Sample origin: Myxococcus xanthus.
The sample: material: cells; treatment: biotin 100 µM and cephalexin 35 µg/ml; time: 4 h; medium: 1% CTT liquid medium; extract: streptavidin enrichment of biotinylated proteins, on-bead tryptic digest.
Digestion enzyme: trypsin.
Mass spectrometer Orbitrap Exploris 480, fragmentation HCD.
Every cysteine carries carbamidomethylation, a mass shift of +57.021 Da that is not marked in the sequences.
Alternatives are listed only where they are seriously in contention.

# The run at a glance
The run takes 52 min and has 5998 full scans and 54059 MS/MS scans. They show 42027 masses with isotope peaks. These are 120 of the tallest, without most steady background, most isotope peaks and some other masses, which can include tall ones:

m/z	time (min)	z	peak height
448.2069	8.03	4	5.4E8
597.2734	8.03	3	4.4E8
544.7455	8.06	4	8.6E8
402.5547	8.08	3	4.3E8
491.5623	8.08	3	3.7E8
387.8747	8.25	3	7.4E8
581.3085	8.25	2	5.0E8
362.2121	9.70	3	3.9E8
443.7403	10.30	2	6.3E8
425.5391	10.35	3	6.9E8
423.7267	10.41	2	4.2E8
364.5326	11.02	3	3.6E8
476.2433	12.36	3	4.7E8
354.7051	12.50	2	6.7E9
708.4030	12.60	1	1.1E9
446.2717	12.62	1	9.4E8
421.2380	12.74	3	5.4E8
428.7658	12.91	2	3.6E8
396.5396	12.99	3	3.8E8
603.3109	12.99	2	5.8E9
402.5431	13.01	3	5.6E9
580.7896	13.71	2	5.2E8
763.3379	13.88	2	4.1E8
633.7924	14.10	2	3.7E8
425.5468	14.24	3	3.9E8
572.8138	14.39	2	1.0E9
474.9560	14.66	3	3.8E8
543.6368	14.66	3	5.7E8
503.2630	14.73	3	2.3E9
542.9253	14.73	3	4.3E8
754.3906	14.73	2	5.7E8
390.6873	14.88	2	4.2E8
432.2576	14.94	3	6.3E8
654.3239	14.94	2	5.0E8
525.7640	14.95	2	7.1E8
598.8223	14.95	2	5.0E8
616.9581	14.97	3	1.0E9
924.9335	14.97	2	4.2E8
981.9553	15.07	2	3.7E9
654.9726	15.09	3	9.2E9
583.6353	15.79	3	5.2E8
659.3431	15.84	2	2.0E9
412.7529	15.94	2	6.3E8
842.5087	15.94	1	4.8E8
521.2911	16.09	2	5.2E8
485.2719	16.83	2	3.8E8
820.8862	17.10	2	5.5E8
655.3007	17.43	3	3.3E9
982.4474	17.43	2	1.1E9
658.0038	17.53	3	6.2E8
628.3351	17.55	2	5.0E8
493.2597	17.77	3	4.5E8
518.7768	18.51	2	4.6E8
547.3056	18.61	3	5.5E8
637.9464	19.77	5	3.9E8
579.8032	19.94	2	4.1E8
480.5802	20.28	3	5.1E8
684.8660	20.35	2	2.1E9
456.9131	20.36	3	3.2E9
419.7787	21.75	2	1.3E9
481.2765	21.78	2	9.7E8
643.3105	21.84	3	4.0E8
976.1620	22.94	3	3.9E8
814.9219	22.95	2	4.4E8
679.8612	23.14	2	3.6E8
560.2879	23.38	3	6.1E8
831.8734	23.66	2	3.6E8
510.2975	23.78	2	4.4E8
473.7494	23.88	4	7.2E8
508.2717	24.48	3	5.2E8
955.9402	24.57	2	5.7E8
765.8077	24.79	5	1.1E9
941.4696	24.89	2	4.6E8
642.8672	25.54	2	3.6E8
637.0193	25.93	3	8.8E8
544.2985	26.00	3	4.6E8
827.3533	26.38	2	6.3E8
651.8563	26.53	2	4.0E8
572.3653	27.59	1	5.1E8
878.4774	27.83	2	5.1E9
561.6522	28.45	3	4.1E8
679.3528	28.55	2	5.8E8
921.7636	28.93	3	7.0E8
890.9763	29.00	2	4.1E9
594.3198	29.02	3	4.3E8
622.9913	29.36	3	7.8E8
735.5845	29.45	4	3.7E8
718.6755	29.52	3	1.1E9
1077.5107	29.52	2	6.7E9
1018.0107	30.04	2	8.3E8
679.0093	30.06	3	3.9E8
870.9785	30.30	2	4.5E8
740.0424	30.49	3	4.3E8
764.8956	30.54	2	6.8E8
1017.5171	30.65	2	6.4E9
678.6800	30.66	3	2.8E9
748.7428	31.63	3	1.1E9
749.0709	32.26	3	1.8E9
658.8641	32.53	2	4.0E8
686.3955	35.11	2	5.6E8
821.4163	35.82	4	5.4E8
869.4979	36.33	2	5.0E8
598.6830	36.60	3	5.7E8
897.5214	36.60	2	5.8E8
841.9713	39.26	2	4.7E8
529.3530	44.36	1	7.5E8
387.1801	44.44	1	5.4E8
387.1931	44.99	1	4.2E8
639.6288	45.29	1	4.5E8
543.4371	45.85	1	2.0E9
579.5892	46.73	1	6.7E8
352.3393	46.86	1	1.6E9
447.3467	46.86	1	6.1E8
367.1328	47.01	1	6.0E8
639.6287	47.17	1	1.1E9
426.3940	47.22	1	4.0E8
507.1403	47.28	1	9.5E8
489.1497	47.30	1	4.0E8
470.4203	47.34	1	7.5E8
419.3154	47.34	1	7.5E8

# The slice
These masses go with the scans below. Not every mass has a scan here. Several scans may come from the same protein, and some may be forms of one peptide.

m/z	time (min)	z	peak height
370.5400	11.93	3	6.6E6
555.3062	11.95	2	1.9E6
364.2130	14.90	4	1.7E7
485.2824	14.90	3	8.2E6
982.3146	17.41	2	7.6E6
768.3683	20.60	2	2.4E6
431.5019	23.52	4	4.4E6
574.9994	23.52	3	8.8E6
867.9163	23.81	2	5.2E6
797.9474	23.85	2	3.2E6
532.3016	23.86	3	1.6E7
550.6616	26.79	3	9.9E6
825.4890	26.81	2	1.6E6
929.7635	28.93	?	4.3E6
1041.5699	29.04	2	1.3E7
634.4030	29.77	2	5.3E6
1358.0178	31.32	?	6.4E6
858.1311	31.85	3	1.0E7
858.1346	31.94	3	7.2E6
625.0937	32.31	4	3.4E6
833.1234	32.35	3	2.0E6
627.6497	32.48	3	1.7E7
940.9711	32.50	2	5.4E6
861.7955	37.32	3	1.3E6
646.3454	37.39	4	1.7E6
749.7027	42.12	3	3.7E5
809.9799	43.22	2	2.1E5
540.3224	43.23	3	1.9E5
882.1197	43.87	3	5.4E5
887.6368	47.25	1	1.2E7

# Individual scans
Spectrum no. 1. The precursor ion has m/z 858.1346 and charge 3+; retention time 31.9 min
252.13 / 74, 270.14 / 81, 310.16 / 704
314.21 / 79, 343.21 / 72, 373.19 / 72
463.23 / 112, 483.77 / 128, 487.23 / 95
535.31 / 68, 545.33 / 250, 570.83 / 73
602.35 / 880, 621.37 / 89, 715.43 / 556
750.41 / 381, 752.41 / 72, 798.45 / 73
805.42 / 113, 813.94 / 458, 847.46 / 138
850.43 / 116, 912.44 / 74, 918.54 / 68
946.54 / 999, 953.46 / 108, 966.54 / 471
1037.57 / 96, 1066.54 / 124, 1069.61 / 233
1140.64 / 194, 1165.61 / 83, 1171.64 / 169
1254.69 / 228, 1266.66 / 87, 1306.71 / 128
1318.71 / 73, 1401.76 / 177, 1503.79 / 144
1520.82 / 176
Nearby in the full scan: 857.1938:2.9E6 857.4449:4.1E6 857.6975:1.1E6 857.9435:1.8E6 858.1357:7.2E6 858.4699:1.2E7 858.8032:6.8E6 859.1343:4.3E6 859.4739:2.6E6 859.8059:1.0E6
ID: SLLAVHEPVPQFNAK[Biotin]LGPSTLK, very likely, 90%
Marked peaks: b3 at 314.21, PQF internal at 373.19, VHEP internal at 463.23, PQFN internal at 487.23, y8^2 at 535.31, y5 at 545.33, y9^2 at 570.83, y6 at 602.35, b6 at 621.37, y7 at 715.43, b7 at 750.41, y13-NH3^2 at 805.42, y13^2 at 813.94, PQFNAK[Biotin] internal at 912.44, a9 at 918.54, b9 at 946.54, y8 at 1069.61, y9 at 1140.64, b11 at 1171.64, y10 at 1254.69, b12 at 1318.71, y11 at 1401.76, b14 at 1503.79

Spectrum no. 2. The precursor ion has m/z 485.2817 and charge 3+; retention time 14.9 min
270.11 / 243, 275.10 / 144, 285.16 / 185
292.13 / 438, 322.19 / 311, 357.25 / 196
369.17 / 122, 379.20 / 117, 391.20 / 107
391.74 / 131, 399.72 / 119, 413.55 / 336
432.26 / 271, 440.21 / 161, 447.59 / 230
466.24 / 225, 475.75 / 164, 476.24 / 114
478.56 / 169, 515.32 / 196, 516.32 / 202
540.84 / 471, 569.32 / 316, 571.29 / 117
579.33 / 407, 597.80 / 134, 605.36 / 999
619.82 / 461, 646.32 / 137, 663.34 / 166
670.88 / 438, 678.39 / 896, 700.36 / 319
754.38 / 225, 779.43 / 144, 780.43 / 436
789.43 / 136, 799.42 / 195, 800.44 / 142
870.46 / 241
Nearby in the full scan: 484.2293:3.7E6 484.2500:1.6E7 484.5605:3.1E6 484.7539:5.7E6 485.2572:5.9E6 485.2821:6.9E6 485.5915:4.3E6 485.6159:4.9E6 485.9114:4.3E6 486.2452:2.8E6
ID: LMEGLKPGRPVTR, very likely, 90%
Marked peaks: y7^2 at 391.74, y12^3 at 447.59, y10^2 at 540.84, y11^2 at 605.36, y12^2 at 670.88
Likely also present: YQVIYGAR (2+, m/z 485.26): b2 at 292.13, b3 at 391.20, y4 at 466.24, y5 at 579.33, y6 at 678.39

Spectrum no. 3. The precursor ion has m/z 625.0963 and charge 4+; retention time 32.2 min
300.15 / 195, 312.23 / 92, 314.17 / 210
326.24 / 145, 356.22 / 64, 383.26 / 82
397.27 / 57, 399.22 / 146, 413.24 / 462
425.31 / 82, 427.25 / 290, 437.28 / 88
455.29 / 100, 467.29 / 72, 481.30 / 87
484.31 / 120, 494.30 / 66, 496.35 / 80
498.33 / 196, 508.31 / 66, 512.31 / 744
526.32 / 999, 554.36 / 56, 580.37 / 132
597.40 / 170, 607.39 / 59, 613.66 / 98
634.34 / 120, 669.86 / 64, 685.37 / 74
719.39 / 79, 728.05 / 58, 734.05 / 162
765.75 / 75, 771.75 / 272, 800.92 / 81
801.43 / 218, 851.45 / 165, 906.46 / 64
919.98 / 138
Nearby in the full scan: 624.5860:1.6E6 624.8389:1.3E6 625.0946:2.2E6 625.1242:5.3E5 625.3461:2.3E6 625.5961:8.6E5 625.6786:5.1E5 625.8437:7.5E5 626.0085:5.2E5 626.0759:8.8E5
ID: AILFTIHTYVAPVASEVEAPGRR, very likely, 90%
Marked peaks: y4-H2O at 467.29, y17^3 at 613.66, y12^2 at 634.34, y13^2 at 669.86, y6 at 685.37, y14^2 at 719.39, y20^3 at 734.05, y21^3 at 771.75, y15^2 at 800.92, y16^2 at 851.45, y17^2 at 919.98

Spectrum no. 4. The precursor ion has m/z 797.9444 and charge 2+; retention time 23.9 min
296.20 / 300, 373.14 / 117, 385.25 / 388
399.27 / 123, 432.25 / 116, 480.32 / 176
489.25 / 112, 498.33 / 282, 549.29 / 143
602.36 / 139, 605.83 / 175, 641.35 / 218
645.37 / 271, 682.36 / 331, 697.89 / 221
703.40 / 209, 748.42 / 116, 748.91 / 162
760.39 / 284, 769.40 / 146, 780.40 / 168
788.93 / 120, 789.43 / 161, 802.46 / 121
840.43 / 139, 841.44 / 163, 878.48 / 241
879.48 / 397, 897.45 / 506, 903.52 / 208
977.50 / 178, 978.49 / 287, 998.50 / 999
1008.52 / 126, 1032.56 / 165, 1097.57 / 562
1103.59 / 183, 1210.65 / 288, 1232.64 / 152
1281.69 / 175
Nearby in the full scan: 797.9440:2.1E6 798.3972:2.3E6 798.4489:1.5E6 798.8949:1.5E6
ID: VTLALVTHDAGGLTAR, very likely, 90%
Marked peaks: b3-H2O at 296.20, b4 at 385.25, b5-H2O at 480.32, b5 at 498.33, y11^2 at 549.29, y12^2 at 605.83, y13^2 at 641.35, y7 at 645.37, y14^2 at 697.89, y15^2 at 748.42, y15^2 13C at 748.91, y8 at 760.39, p-NH3^2 at 789.43, y9 at 897.45, y10 at 998.50, y11 at 1097.57, y12 at 1210.65, y13 at 1281.69

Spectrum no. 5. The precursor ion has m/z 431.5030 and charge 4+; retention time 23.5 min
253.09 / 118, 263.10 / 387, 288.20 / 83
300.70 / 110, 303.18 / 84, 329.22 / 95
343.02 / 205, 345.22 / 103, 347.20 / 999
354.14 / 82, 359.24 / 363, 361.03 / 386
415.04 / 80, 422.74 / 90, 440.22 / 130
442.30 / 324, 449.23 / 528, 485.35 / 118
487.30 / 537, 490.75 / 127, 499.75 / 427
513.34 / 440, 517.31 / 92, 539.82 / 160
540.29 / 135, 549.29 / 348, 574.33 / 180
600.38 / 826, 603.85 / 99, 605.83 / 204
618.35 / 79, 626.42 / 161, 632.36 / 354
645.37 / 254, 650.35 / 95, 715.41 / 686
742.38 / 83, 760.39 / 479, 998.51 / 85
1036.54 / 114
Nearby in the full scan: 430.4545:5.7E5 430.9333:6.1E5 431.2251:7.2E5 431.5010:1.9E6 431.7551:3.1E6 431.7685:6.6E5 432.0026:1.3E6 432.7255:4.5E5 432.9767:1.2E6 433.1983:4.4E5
Relative to scan 4, this peptide measures about 128.11 Da heavier. Recurring here: that scan's y7, y8, y10, y11^2 and y12^2. Moved by the same mass: that scan's b4 to 513.34 (b5 here).
ID: KVTLALVTHDAGGLTAR, near certain, 99%
Marked peaks: HD internal at 253.09, b3 at 329.22, y3 at 347.20, THD internal at 354.14, y9-H2O^2 at 440.22, b4 at 442.30, y9^2 at 449.23, a5 at 485.35, y10-H2O^2 at 490.75, y10^2 at 499.75, b5 at 513.34, y5 at 517.31, b10^2 at 539.82, y11^2 at 549.29, y6 at 574.33, b12^2 at 603.85, y12^2 at 605.83, b6 at 626.42, b13^2 at 632.36, y7 at 645.37, y8-H2O at 742.38, y8 at 760.39, y10 at 998.51

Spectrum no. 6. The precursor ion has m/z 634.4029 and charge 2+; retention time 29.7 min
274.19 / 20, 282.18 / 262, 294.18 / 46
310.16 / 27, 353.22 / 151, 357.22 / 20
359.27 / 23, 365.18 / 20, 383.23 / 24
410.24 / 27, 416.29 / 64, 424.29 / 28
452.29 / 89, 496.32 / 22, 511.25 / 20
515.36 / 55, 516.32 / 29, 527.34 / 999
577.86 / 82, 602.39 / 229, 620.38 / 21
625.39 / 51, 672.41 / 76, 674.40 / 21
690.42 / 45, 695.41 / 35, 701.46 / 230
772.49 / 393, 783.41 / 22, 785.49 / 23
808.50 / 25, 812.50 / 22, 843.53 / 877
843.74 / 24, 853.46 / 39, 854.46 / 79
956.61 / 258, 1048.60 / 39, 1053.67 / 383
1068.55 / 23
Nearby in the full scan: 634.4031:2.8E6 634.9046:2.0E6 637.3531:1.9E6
ID: LTPLAAVSVGIVK, near certain, 99%
Marked peaks: PLA internal at 282.18, b3-H2O at 294.18, PLAA internal at 353.22, y3 at 359.27, y4 at 416.29, PLAAV internal at 452.29, b5 at 496.32, y5 at 515.36, y11^2 at 527.34, y12^2 at 577.86, y6 at 602.39, p-H2O^2 at 625.39, y7 at 701.46, y8 at 772.49, y9 at 843.53, y10 at 956.61, y11 at 1053.67

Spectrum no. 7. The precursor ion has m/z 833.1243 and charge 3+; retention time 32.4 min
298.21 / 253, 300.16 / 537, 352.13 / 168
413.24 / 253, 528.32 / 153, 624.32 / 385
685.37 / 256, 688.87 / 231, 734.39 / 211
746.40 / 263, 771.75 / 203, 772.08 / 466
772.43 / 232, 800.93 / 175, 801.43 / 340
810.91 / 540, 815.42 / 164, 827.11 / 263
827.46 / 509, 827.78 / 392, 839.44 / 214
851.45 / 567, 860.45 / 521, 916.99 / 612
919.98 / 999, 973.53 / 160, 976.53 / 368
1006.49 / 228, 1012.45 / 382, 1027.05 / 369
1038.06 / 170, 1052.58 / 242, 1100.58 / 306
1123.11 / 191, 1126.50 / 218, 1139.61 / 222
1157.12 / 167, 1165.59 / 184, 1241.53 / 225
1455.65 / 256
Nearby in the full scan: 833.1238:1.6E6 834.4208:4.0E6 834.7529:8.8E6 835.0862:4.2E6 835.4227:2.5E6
The same neutral mass as scan 3, in a different charge state and at about the same time. Shared peaks include scan 3's y6, y15^2, y16^2, y17^2 and y21^3.
ID: AILFTIHTYVAPVASEVEAPGRR, very likely, 90%
Marked peaks: b3 at 298.21, VEA internal at 300.16, b5-H2O at 528.32, y6 at 685.37, y21^3 at 771.75, y21^3 13C at 772.08, y15^2 at 800.93, p-H2O^3 at 827.11, p-NH3^3 at 827.46, y16^2 at 851.45, y17^2 at 919.98, y18^2 at 976.53, y19^2 at 1027.05, y20^2 at 1100.58, y21^2 at 1157.12

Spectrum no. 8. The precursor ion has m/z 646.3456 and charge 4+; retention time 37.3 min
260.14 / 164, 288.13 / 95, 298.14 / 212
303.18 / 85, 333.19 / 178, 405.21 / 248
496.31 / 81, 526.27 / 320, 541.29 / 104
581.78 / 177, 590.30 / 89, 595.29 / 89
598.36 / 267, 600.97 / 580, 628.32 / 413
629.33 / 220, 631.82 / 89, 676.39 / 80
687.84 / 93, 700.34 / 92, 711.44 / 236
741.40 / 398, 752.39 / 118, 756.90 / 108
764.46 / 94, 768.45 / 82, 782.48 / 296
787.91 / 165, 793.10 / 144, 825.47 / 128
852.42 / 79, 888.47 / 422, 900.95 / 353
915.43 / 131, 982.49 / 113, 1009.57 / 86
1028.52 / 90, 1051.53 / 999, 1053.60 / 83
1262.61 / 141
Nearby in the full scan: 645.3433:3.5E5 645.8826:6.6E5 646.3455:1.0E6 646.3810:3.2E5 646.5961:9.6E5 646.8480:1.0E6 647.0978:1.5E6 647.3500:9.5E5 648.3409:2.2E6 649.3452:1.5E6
ID: ASKPTLLAPEALQSFLSQHTEWK, near certain, 99%
Marked peaks: APE internal at 298.14, y2 at 333.19, PTLLA internal at 496.31, b6 at 598.36, y15^3 at 600.97, y10^2 at 631.82, y5 at 700.34, b7 at 711.44, y12^2 at 752.39, b8-H2O at 764.46, b8 at 782.48, y13^2 at 787.91, b16-H2O^2 at 825.47, y14^2 at 852.42, y15^2 at 900.95, y7 at 915.43, y8 at 1028.52, y10 at 1262.61

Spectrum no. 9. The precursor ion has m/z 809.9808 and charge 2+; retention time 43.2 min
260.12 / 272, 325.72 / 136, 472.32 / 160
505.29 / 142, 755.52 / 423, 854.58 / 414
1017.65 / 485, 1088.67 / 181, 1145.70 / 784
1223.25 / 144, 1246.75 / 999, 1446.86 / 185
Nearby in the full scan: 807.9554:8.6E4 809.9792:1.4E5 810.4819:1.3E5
ID: TASITGAYVALVLALR, near certain, 99%
Marked peaks: b3 at 260.12, y4 at 472.32, y7 at 755.52, y8 at 854.58, y9 at 1017.65, y10 at 1088.67, y11 at 1145.70, y12 at 1246.75, y14 at 1446.86

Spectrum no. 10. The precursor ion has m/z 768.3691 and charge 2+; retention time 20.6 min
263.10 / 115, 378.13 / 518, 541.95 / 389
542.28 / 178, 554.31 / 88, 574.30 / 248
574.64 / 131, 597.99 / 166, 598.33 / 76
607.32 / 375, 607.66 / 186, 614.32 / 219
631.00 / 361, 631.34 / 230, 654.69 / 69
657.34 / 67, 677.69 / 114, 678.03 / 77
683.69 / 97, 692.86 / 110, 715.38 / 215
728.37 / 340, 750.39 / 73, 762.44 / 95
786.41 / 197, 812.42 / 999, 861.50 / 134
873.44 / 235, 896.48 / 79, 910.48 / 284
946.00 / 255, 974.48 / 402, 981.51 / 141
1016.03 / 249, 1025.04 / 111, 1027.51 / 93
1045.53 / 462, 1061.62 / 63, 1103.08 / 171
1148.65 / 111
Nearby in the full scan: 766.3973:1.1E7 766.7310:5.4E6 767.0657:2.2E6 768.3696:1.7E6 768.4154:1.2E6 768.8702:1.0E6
ID: DFDIATSATPNEVR, near certain, 99%
Marked peaks: b2 at 263.10, b3 at 378.13, y5 at 614.32, y6 at 715.38, y7 at 786.41, y8 at 873.44, y9 at 974.48, y10-H2O at 1027.51, y10 at 1045.53

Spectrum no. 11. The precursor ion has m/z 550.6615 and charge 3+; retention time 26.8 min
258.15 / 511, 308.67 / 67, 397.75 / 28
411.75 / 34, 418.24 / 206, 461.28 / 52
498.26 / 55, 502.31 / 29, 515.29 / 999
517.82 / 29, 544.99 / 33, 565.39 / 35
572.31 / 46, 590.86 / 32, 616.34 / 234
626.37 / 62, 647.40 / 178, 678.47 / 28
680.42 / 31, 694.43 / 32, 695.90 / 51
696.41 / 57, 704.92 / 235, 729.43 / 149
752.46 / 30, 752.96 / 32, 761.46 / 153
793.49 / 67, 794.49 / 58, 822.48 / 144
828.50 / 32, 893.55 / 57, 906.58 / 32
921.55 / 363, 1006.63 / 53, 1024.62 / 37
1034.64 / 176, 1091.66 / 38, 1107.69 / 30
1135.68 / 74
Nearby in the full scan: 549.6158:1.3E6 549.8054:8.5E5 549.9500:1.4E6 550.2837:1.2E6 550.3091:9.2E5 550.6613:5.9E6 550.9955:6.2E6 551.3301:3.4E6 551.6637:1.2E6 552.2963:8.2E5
ID: GALDLRPVVLTPGVSR, near certain, 99%
Marked peaks: y5^2 at 258.15, y6^2 at 308.67, b8^2 at 411.75, y4 at 418.24, b9^2 at 461.28, y5-NH3 at 498.26, y5 at 515.29, b10^2 at 517.82, y11^2 at 590.86, y6 at 616.34, b6 at 626.37, y12^2 at 647.40, y13-H2O^2 at 695.90, y13^2 at 704.92, y7 at 729.43, y14-H2O^2 at 752.46, y14-H2O^2 13C at 752.96, y14^2 at 761.46, a8 at 794.49, b8 at 822.48, y8 at 828.50, a9 at 893.55, b9 at 921.55, y10 at 1024.62, b10 at 1034.64, a11 at 1107.69, b11 at 1135.68

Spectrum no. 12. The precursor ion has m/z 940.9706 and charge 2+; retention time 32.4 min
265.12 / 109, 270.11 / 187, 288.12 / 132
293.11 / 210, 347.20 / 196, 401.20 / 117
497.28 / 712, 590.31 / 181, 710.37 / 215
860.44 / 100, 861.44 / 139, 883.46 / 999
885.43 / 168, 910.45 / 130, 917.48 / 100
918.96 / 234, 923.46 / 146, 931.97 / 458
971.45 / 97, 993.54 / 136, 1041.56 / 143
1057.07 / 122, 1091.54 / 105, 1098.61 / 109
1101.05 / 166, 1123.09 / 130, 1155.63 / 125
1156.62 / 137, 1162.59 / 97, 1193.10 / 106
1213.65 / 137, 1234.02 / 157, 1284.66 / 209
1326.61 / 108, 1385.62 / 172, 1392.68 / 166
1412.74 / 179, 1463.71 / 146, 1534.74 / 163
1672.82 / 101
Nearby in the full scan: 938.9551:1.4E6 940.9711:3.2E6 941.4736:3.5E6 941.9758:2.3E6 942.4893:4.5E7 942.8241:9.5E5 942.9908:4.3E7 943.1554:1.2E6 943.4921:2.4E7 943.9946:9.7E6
ID: DTALATEADRLFTEATR, very likely, 90%
Marked peaks: b3-H2O at 270.11, b3 at 288.12, y3 at 347.20, b4 at 401.20, y8^2 at 497.28, y10^2 at 590.31, y16^2 at 883.46, p-H2O^2 at 931.97, y8 at 993.54, y9-NH3 at 1091.54, y10-NH3 at 1162.59, y12-NH3 at 1392.68, y13-NH3 at 1463.71, b14 at 1534.74

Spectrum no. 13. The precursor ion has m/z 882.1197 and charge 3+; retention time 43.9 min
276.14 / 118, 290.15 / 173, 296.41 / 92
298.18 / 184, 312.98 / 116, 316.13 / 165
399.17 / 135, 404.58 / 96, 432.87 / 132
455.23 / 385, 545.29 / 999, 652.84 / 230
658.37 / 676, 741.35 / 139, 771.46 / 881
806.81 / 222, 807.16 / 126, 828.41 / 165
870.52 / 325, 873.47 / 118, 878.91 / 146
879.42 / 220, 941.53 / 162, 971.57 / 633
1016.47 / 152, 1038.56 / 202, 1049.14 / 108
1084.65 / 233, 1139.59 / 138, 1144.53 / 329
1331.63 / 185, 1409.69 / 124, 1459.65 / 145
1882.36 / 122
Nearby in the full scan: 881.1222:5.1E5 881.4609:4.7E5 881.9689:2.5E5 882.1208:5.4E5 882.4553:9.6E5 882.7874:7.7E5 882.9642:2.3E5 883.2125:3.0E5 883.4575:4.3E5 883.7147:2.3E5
ID: FQGGPGTEELQWETLTVLLPAMAR, toss-up, 45%; FQGGPGTEEIQWETLTVLLPAMAR, toss-up, 45%
Leucine and isoleucine cannot be told apart here.
Marked peaks under the best match: b2 at 276.14, b3-NH3 at 316.13, y5 at 545.29, y6 at 658.37, y7 at 771.46, y8 at 870.52, y9 at 971.57, b10 at 1016.47, y10 at 1084.65, b11 at 1144.53, b13 at 1459.65

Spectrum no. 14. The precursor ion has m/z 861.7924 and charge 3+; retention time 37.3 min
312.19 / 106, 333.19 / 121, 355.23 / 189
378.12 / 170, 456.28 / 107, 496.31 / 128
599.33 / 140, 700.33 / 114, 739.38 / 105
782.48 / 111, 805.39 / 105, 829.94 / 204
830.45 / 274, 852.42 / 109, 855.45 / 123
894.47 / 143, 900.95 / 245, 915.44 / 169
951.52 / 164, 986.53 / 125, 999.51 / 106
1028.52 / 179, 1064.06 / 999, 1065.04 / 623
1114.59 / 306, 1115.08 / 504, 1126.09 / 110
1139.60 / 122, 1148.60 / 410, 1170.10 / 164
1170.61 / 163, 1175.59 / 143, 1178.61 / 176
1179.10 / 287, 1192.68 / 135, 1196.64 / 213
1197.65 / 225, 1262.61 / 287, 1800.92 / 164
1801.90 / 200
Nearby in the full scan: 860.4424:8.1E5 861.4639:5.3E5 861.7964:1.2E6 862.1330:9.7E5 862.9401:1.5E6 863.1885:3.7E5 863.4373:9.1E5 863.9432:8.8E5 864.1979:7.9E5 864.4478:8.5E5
ID: ASKPTLLAPEALQSFLSQHTEWK isolated at M+1, very likely, 90%
Marked peaks: PTL internal at 312.19, y2 at 333.19, PTLLA internal at 496.31, y5 at 700.33, b8 at 782.48, y14^2 at 852.42, p-H2O^3 at 855.45, y15^2 at 900.95, y7 at 915.44, y8 at 1028.52, y20-H2O^2 at 1139.60, y20^2 at 1148.60, y9 at 1175.59, b12 at 1192.68, y10 at 1262.61, y15 at 1800.92

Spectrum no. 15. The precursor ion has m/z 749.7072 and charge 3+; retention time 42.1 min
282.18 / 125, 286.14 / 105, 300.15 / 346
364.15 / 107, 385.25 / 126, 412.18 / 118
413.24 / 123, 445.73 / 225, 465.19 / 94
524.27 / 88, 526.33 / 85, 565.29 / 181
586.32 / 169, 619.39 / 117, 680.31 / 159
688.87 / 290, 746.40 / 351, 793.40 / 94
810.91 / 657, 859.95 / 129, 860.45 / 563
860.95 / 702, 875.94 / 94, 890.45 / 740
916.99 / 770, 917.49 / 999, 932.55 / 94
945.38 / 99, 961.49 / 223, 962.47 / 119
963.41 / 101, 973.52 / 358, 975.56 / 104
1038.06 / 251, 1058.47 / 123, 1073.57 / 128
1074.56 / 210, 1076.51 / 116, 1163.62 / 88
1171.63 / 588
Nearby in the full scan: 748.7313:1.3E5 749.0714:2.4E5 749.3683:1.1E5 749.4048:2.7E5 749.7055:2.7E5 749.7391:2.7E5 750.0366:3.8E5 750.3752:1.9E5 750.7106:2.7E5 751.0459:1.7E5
ID: TDFTPGDAASLPLAPLDWFGR, near certain, 99%
Marked peaks: PLA internal at 282.18, b3 at 364.15, PGDAA internal at 412.18, y7^2 at 445.73, b4 at 465.19, y4 at 565.29, y10^2 at 586.32, y5 at 680.31, y6 at 793.40, y7 at 890.45, b10-H2O at 945.38, y8 at 961.49, b10 at 963.41, b11-H2O at 1058.47, y9 at 1074.56, b11 at 1076.51, y10 at 1171.63

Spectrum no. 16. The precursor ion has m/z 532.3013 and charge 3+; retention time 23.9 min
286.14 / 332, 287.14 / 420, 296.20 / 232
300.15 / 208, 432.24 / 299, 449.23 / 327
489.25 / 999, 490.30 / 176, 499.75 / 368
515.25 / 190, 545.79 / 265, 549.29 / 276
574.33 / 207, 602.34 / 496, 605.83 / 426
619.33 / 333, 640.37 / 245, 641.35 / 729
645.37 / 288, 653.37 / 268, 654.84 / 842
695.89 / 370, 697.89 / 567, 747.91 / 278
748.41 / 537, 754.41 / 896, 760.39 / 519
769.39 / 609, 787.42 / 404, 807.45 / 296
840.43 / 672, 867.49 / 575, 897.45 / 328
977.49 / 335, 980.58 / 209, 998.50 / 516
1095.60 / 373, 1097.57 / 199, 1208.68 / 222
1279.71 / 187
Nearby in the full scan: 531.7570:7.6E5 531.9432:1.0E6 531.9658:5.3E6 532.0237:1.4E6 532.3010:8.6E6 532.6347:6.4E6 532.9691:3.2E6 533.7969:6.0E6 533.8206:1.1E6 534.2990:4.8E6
Same neutral mass as scan 4, in a different charge state and at about the same time. Recurring here: scan 4's y9, y10, y11, y11^2, y12^2, y13^2, y14^2 and y15^2.
ID: VTLALVTHDAGGLTAR, near certain, 99%
Marked peaks: b3-H2O at 296.20, y9^2 at 449.23, y10^2 at 499.75, y11^2 at 549.29, y6 at 574.33, y12^2 at 605.83, y13^2 at 641.35, y7 at 645.37, y14^2 at 697.89, y15^2 at 748.41, y8 at 760.39, y9 at 897.45, y10 at 998.50, y11 at 1097.57

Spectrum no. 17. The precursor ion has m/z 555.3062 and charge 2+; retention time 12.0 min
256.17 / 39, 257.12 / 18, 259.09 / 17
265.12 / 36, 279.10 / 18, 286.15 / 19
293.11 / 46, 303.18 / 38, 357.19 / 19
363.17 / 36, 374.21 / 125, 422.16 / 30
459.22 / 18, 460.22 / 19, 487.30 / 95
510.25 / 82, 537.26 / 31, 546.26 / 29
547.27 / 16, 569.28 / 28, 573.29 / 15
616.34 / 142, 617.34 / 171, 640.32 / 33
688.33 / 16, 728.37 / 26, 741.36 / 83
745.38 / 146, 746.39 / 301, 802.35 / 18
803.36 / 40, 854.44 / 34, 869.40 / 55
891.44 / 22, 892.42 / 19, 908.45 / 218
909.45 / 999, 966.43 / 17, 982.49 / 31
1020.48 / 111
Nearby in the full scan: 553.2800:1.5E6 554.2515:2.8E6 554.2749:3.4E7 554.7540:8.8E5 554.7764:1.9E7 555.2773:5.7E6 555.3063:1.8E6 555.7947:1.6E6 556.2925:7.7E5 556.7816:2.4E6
ID: AALLTAGHAER, very likely, 90%
Marked peaks: b3 at 256.17, y2-H2O at 286.15, y3-H2O at 357.19, y5 at 569.28, y6 at 640.32, y7 at 741.36, y8 at 854.44
Likely also present: AQYEEIAQR (2+, m/z 554.27): y2 at 303.18, b3 at 363.17, y3 at 374.21, y4 at 487.30, y5 at 616.34, y6 at 745.38, y7 at 908.45

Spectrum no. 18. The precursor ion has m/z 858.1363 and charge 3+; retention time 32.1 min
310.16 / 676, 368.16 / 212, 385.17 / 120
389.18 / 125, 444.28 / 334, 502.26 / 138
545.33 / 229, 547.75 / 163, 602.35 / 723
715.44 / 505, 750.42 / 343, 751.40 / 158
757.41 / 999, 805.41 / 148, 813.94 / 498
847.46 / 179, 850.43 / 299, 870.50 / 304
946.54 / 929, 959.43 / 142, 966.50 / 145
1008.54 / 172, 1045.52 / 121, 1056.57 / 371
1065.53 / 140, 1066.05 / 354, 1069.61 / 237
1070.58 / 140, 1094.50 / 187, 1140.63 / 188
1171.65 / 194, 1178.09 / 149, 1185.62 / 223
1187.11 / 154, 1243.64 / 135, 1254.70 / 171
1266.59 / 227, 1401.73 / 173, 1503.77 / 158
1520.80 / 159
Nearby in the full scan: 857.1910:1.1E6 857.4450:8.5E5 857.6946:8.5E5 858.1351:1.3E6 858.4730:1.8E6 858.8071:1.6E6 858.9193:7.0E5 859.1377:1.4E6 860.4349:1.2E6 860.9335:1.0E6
ID: SLLAVHEPVPQFNAK[Biotin]LGPSTLK, toss-up, 40%
Marked peaks: y5 at 545.33, y6 at 602.35, y7 at 715.44, b7 at 750.42, y13^2 at 813.94, b8 at 847.46, b9 at 946.54, y8 at 1069.61, y9 at 1140.63, b11 at 1171.65, y10 at 1254.70, y11 at 1401.73, b14 at 1503.77

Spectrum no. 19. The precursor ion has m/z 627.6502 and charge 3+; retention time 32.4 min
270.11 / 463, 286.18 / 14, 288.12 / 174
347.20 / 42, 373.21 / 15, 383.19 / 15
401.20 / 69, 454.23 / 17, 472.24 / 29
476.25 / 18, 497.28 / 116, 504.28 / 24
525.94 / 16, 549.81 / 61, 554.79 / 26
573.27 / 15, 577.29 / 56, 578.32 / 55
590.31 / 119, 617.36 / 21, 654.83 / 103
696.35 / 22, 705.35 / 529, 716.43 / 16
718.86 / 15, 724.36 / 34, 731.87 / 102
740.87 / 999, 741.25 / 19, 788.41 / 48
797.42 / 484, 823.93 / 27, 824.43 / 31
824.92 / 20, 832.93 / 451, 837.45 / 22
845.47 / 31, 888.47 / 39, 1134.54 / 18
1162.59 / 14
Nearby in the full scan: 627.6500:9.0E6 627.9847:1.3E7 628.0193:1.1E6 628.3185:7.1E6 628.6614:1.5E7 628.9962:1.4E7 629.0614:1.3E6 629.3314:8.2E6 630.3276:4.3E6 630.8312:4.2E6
Same neutral mass as scan 12, in a different charge state and at about the same time. Recurring here: scan 12's b3, b4, y3, y8^2 and y10^2.
ID: DTALATEADRLFTEATR, near certain, 99%
Marked peaks: b3-H2O at 270.11, TAL internal at 286.18, b3 at 288.12, y3 at 347.20, a4 at 373.21, b4-H2O at 383.19, b4 at 401.20, b5-H2O at 454.23, b5 at 472.24, y4 at 476.25, y8^2 at 497.28, y9^2 at 554.79, y5 at 577.29, y10^2 at 590.31, y11^2 at 654.83, y12-H2O^2 at 696.35, y12^2 at 705.35, y6 at 724.36, y13-H2O^2 at 731.87, y13^2 at 740.87, y14-H2O^2 at 788.41, y14^2 at 797.42, y15-H2O^2 at 823.93, y15-H2O^2 13C at 824.43, y15^2 at 832.93, y7 at 837.45, y10-NH3 at 1162.59

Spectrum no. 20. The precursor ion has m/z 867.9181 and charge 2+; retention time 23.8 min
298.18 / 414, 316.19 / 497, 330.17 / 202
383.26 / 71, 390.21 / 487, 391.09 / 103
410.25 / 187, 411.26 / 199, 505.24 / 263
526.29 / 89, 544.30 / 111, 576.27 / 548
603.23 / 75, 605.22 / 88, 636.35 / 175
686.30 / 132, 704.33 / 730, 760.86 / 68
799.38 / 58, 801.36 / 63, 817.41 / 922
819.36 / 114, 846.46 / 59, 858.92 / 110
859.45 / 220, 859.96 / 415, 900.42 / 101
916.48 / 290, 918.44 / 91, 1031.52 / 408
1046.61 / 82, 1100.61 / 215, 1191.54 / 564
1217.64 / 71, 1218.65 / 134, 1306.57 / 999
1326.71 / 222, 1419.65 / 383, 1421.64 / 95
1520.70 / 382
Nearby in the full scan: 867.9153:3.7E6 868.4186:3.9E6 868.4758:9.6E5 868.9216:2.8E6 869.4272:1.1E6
ID: TLTLDCDVLQADGGTR, near certain, 98%
Marked peaks: b3-H2O at 298.18, b3 at 316.19, TLD internal at 330.17, y4 at 390.21, DCD internal at 391.09, b4-H2O at 411.26, y5 at 505.24, b5-H2O at 526.29, b5 at 544.30, y6 at 576.27, b6 at 704.33, y14^2 at 760.86, y8 at 817.41, b7 at 819.36, p-H2O^2 at 858.92, b8-H2O at 900.42, y9 at 916.48, b9 at 1031.52, y11 at 1191.54, y12 at 1306.57, y13 at 1419.65, y14 at 1520.70

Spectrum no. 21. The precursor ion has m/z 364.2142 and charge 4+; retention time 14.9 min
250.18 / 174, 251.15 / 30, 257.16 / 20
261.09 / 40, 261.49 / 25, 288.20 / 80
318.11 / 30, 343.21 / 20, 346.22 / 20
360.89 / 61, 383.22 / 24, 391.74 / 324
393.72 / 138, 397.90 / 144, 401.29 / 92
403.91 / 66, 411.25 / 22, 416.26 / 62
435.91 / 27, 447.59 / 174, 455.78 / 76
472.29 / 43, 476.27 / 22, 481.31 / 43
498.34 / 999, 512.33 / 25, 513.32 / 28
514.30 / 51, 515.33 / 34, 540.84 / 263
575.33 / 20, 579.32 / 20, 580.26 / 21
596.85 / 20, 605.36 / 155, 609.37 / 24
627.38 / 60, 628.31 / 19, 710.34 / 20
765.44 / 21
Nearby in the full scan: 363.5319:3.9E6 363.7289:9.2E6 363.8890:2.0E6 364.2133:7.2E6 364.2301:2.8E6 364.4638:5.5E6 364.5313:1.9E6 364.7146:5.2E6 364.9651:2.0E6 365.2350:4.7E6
The same neutral mass as scan 2, at another charge and at about the same time. The peaks in common include scan 2's y7^2, y10^2, y11^2 and y12^3.
ID: LMEGLKPGRPVTR, near certain, 99%
Marked peaks: y7^3 at 261.49, MEG internal at 318.11, y6^2 at 343.21, y10^3 at 360.89, y7-NH3^2 at 383.22, y7^2 at 391.74, y11^3 at 403.91, y12^3 at 447.59, y8^2 at 455.78, y4 at 472.29, y9^2 at 512.33, y10^2 at 540.84, y11-NH3^2 at 596.85, y11^2 at 605.36, y7-NH3 at 765.44

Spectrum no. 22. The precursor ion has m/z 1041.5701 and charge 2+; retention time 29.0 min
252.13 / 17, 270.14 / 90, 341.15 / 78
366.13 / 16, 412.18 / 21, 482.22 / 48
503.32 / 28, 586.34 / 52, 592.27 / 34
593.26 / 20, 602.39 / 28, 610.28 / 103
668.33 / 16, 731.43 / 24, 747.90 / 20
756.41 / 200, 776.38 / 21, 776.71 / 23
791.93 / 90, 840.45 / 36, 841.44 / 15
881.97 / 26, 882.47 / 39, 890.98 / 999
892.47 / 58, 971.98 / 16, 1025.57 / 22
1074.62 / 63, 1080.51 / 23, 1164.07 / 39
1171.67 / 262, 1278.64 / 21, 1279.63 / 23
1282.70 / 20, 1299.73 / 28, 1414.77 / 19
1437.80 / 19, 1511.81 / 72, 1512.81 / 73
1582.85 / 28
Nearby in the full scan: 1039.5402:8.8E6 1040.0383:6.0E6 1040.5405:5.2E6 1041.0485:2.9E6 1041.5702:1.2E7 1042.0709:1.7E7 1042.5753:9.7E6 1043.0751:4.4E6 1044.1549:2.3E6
ID: none found

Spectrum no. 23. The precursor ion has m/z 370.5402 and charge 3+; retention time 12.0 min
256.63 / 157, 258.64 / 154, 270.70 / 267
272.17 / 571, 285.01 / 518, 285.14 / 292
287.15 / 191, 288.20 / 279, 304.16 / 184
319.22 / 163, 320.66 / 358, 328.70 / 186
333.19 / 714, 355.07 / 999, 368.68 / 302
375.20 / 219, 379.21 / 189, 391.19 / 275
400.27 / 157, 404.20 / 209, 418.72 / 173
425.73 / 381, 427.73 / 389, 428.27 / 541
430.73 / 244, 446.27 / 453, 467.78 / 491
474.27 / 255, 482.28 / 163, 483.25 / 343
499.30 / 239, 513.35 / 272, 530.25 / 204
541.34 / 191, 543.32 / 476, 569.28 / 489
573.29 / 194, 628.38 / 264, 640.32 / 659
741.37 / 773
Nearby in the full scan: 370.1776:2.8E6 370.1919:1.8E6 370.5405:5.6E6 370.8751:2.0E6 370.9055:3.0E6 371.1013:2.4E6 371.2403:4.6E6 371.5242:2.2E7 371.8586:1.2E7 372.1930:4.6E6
The same neutral mass as scan 17, in a different charge state and at about the same time. Shared peaks include that scan's y5, y6 and y7.
ID: AALLTAGHAER, near certain, 99%
Marked peaks: y4^2 at 256.63, y5^2 at 285.14, y2 at 304.16, y6^2 at 320.66, y3 at 375.20, y8-H2O^2 at 418.72, y8^2 at 427.73, y5 at 569.28, y6 at 640.32, y7 at 741.37

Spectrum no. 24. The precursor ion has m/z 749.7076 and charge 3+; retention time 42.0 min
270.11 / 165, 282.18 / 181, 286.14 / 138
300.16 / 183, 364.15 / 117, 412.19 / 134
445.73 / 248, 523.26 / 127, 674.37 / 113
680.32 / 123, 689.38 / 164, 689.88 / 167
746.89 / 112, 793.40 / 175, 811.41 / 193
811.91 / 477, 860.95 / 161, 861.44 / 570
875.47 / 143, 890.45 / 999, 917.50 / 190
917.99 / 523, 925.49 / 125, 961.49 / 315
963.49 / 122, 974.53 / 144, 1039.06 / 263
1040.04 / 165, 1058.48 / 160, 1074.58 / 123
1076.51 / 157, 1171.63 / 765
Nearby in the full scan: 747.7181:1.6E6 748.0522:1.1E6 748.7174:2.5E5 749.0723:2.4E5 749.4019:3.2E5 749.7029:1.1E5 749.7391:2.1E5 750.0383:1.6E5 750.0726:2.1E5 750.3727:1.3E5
The same precursor as scan 15 and at about the same time. Recurring here: that scan's b3, y5, y6, y7, y8, y9 and y10.
ID: TDFTPGDAASLPLAPLDWFGR, very likely, 90%
Marked peaks: PGD internal at 270.11, b3 at 364.15, y5 at 680.32, y6 at 793.40, y7 at 890.45, y8 at 961.49, b11-H2O at 1058.48, y9 at 1074.58, y10 at 1171.63

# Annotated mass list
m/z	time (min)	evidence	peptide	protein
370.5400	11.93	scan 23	AALLTAGHAER	DUF3445 domain-containing protein (Q1CWJ9)
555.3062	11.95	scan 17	AALLTAGHAER	DUF3445 domain-containing protein (Q1CWJ9)
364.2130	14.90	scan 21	LMEGLKPGRPVTR	DUF3445 domain-containing protein (Q1CWJ9)
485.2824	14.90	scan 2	LMEGLKPGRPVTR	DUF3445 domain-containing protein (Q1CWJ9)
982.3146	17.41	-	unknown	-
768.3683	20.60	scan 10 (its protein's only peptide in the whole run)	DFDIATSATPNEVR	pcnB (rests on one peptide)
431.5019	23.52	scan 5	KVTLALVTHDAGGLTAR	Putative pterin-4-alpha-carbinolamine dehydratase (A0AAE6G625)
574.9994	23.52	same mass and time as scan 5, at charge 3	KVTLALVTHDAGGLTAR	Putative pterin-4-alpha-carbinolamine dehydratase (A0AAE6G625)
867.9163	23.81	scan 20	TLTLDCDVLQADGGTR	rph
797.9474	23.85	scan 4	VTLALVTHDAGGLTAR	Putative pterin-4-alpha-carbinolamine dehydratase (A0AAE6G625)
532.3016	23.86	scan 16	VTLALVTHDAGGLTAR	Putative pterin-4-alpha-carbinolamine dehydratase (A0AAE6G625)
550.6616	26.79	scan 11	GALDLRPVVLTPGVSR	rph
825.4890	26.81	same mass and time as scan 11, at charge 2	GALDLRPVVLTPGVSR	rph
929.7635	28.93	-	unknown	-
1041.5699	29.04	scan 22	unknown	-
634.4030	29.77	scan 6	LTPLAAVSVGIVK	rph
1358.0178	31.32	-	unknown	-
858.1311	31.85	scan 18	SLLAVHEPVPQFNAK[Biotin]LGPSTLK (only a guess)	DUF3445 domain-containing protein (Q1CWJ9), if the peptide is right
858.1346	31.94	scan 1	SLLAVHEPVPQFNAK[Biotin]LGPSTLK	DUF3445 domain-containing protein (Q1CWJ9)
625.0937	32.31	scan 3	AILFTIHTYVAPVASEVEAPGRR	DUF3445 domain-containing protein (Q1CWJ9)
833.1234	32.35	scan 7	AILFTIHTYVAPVASEVEAPGRR	DUF3445 domain-containing protein (Q1CWJ9)
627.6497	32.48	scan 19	DTALATEADRLFTEATR	Putative pterin-4-alpha-carbinolamine dehydratase (A0AAE6G625)
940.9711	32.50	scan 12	DTALATEADRLFTEATR	Putative pterin-4-alpha-carbinolamine dehydratase (A0AAE6G625)
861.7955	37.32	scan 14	ASKPTLLAPEALQSFLSQHTEWK isolated at M+1	Putative pterin-4-alpha-carbinolamine dehydratase (A0AAE6G625)
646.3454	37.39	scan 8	ASKPTLLAPEALQSFLSQHTEWK	Putative pterin-4-alpha-carbinolamine dehydratase (A0AAE6G625)
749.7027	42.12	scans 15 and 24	TDFTPGDAASLPLAPLDWFGR	DUF3445 domain-containing protein (Q1CWJ9)
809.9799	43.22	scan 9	TASITGAYVALVLALR	rph
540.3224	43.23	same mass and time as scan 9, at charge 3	TASITGAYVALVLALR	rph
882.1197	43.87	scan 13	FQGGPGTEELQWETLTVLLPAMAR (I or L uncertain)	DUF3445 domain-containing protein (Q1CWJ9)
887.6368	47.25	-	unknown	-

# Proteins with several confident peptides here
- Scans 1, 2, 3, 7, 13, 15, 17, 21, 23 and 24: 6 peptides of DUF3445 domain-containing protein (MXAN_7111, Q1CWJ9). These scans cover residues 43-77, 103-123, 161-195 and 249-271 of its 313 residues. Scan 18 may belong here too.
- Scans 4, 5, 8, 12, 14, 16 and 19: 4 peptides of Putative pterin-4-alpha-carbinolamine dehydratase (BHS09_33970, A0AAE6G625). These scans cover residues 2-24 and 68-101 of its 103 residues.
- Scans 6, 9, 11 and 20: 4 peptides of Ribonuclease PH (rph, Q1DAT4). These scans cover residues 7-22, 111-142 and 156-168 of its 237 residues.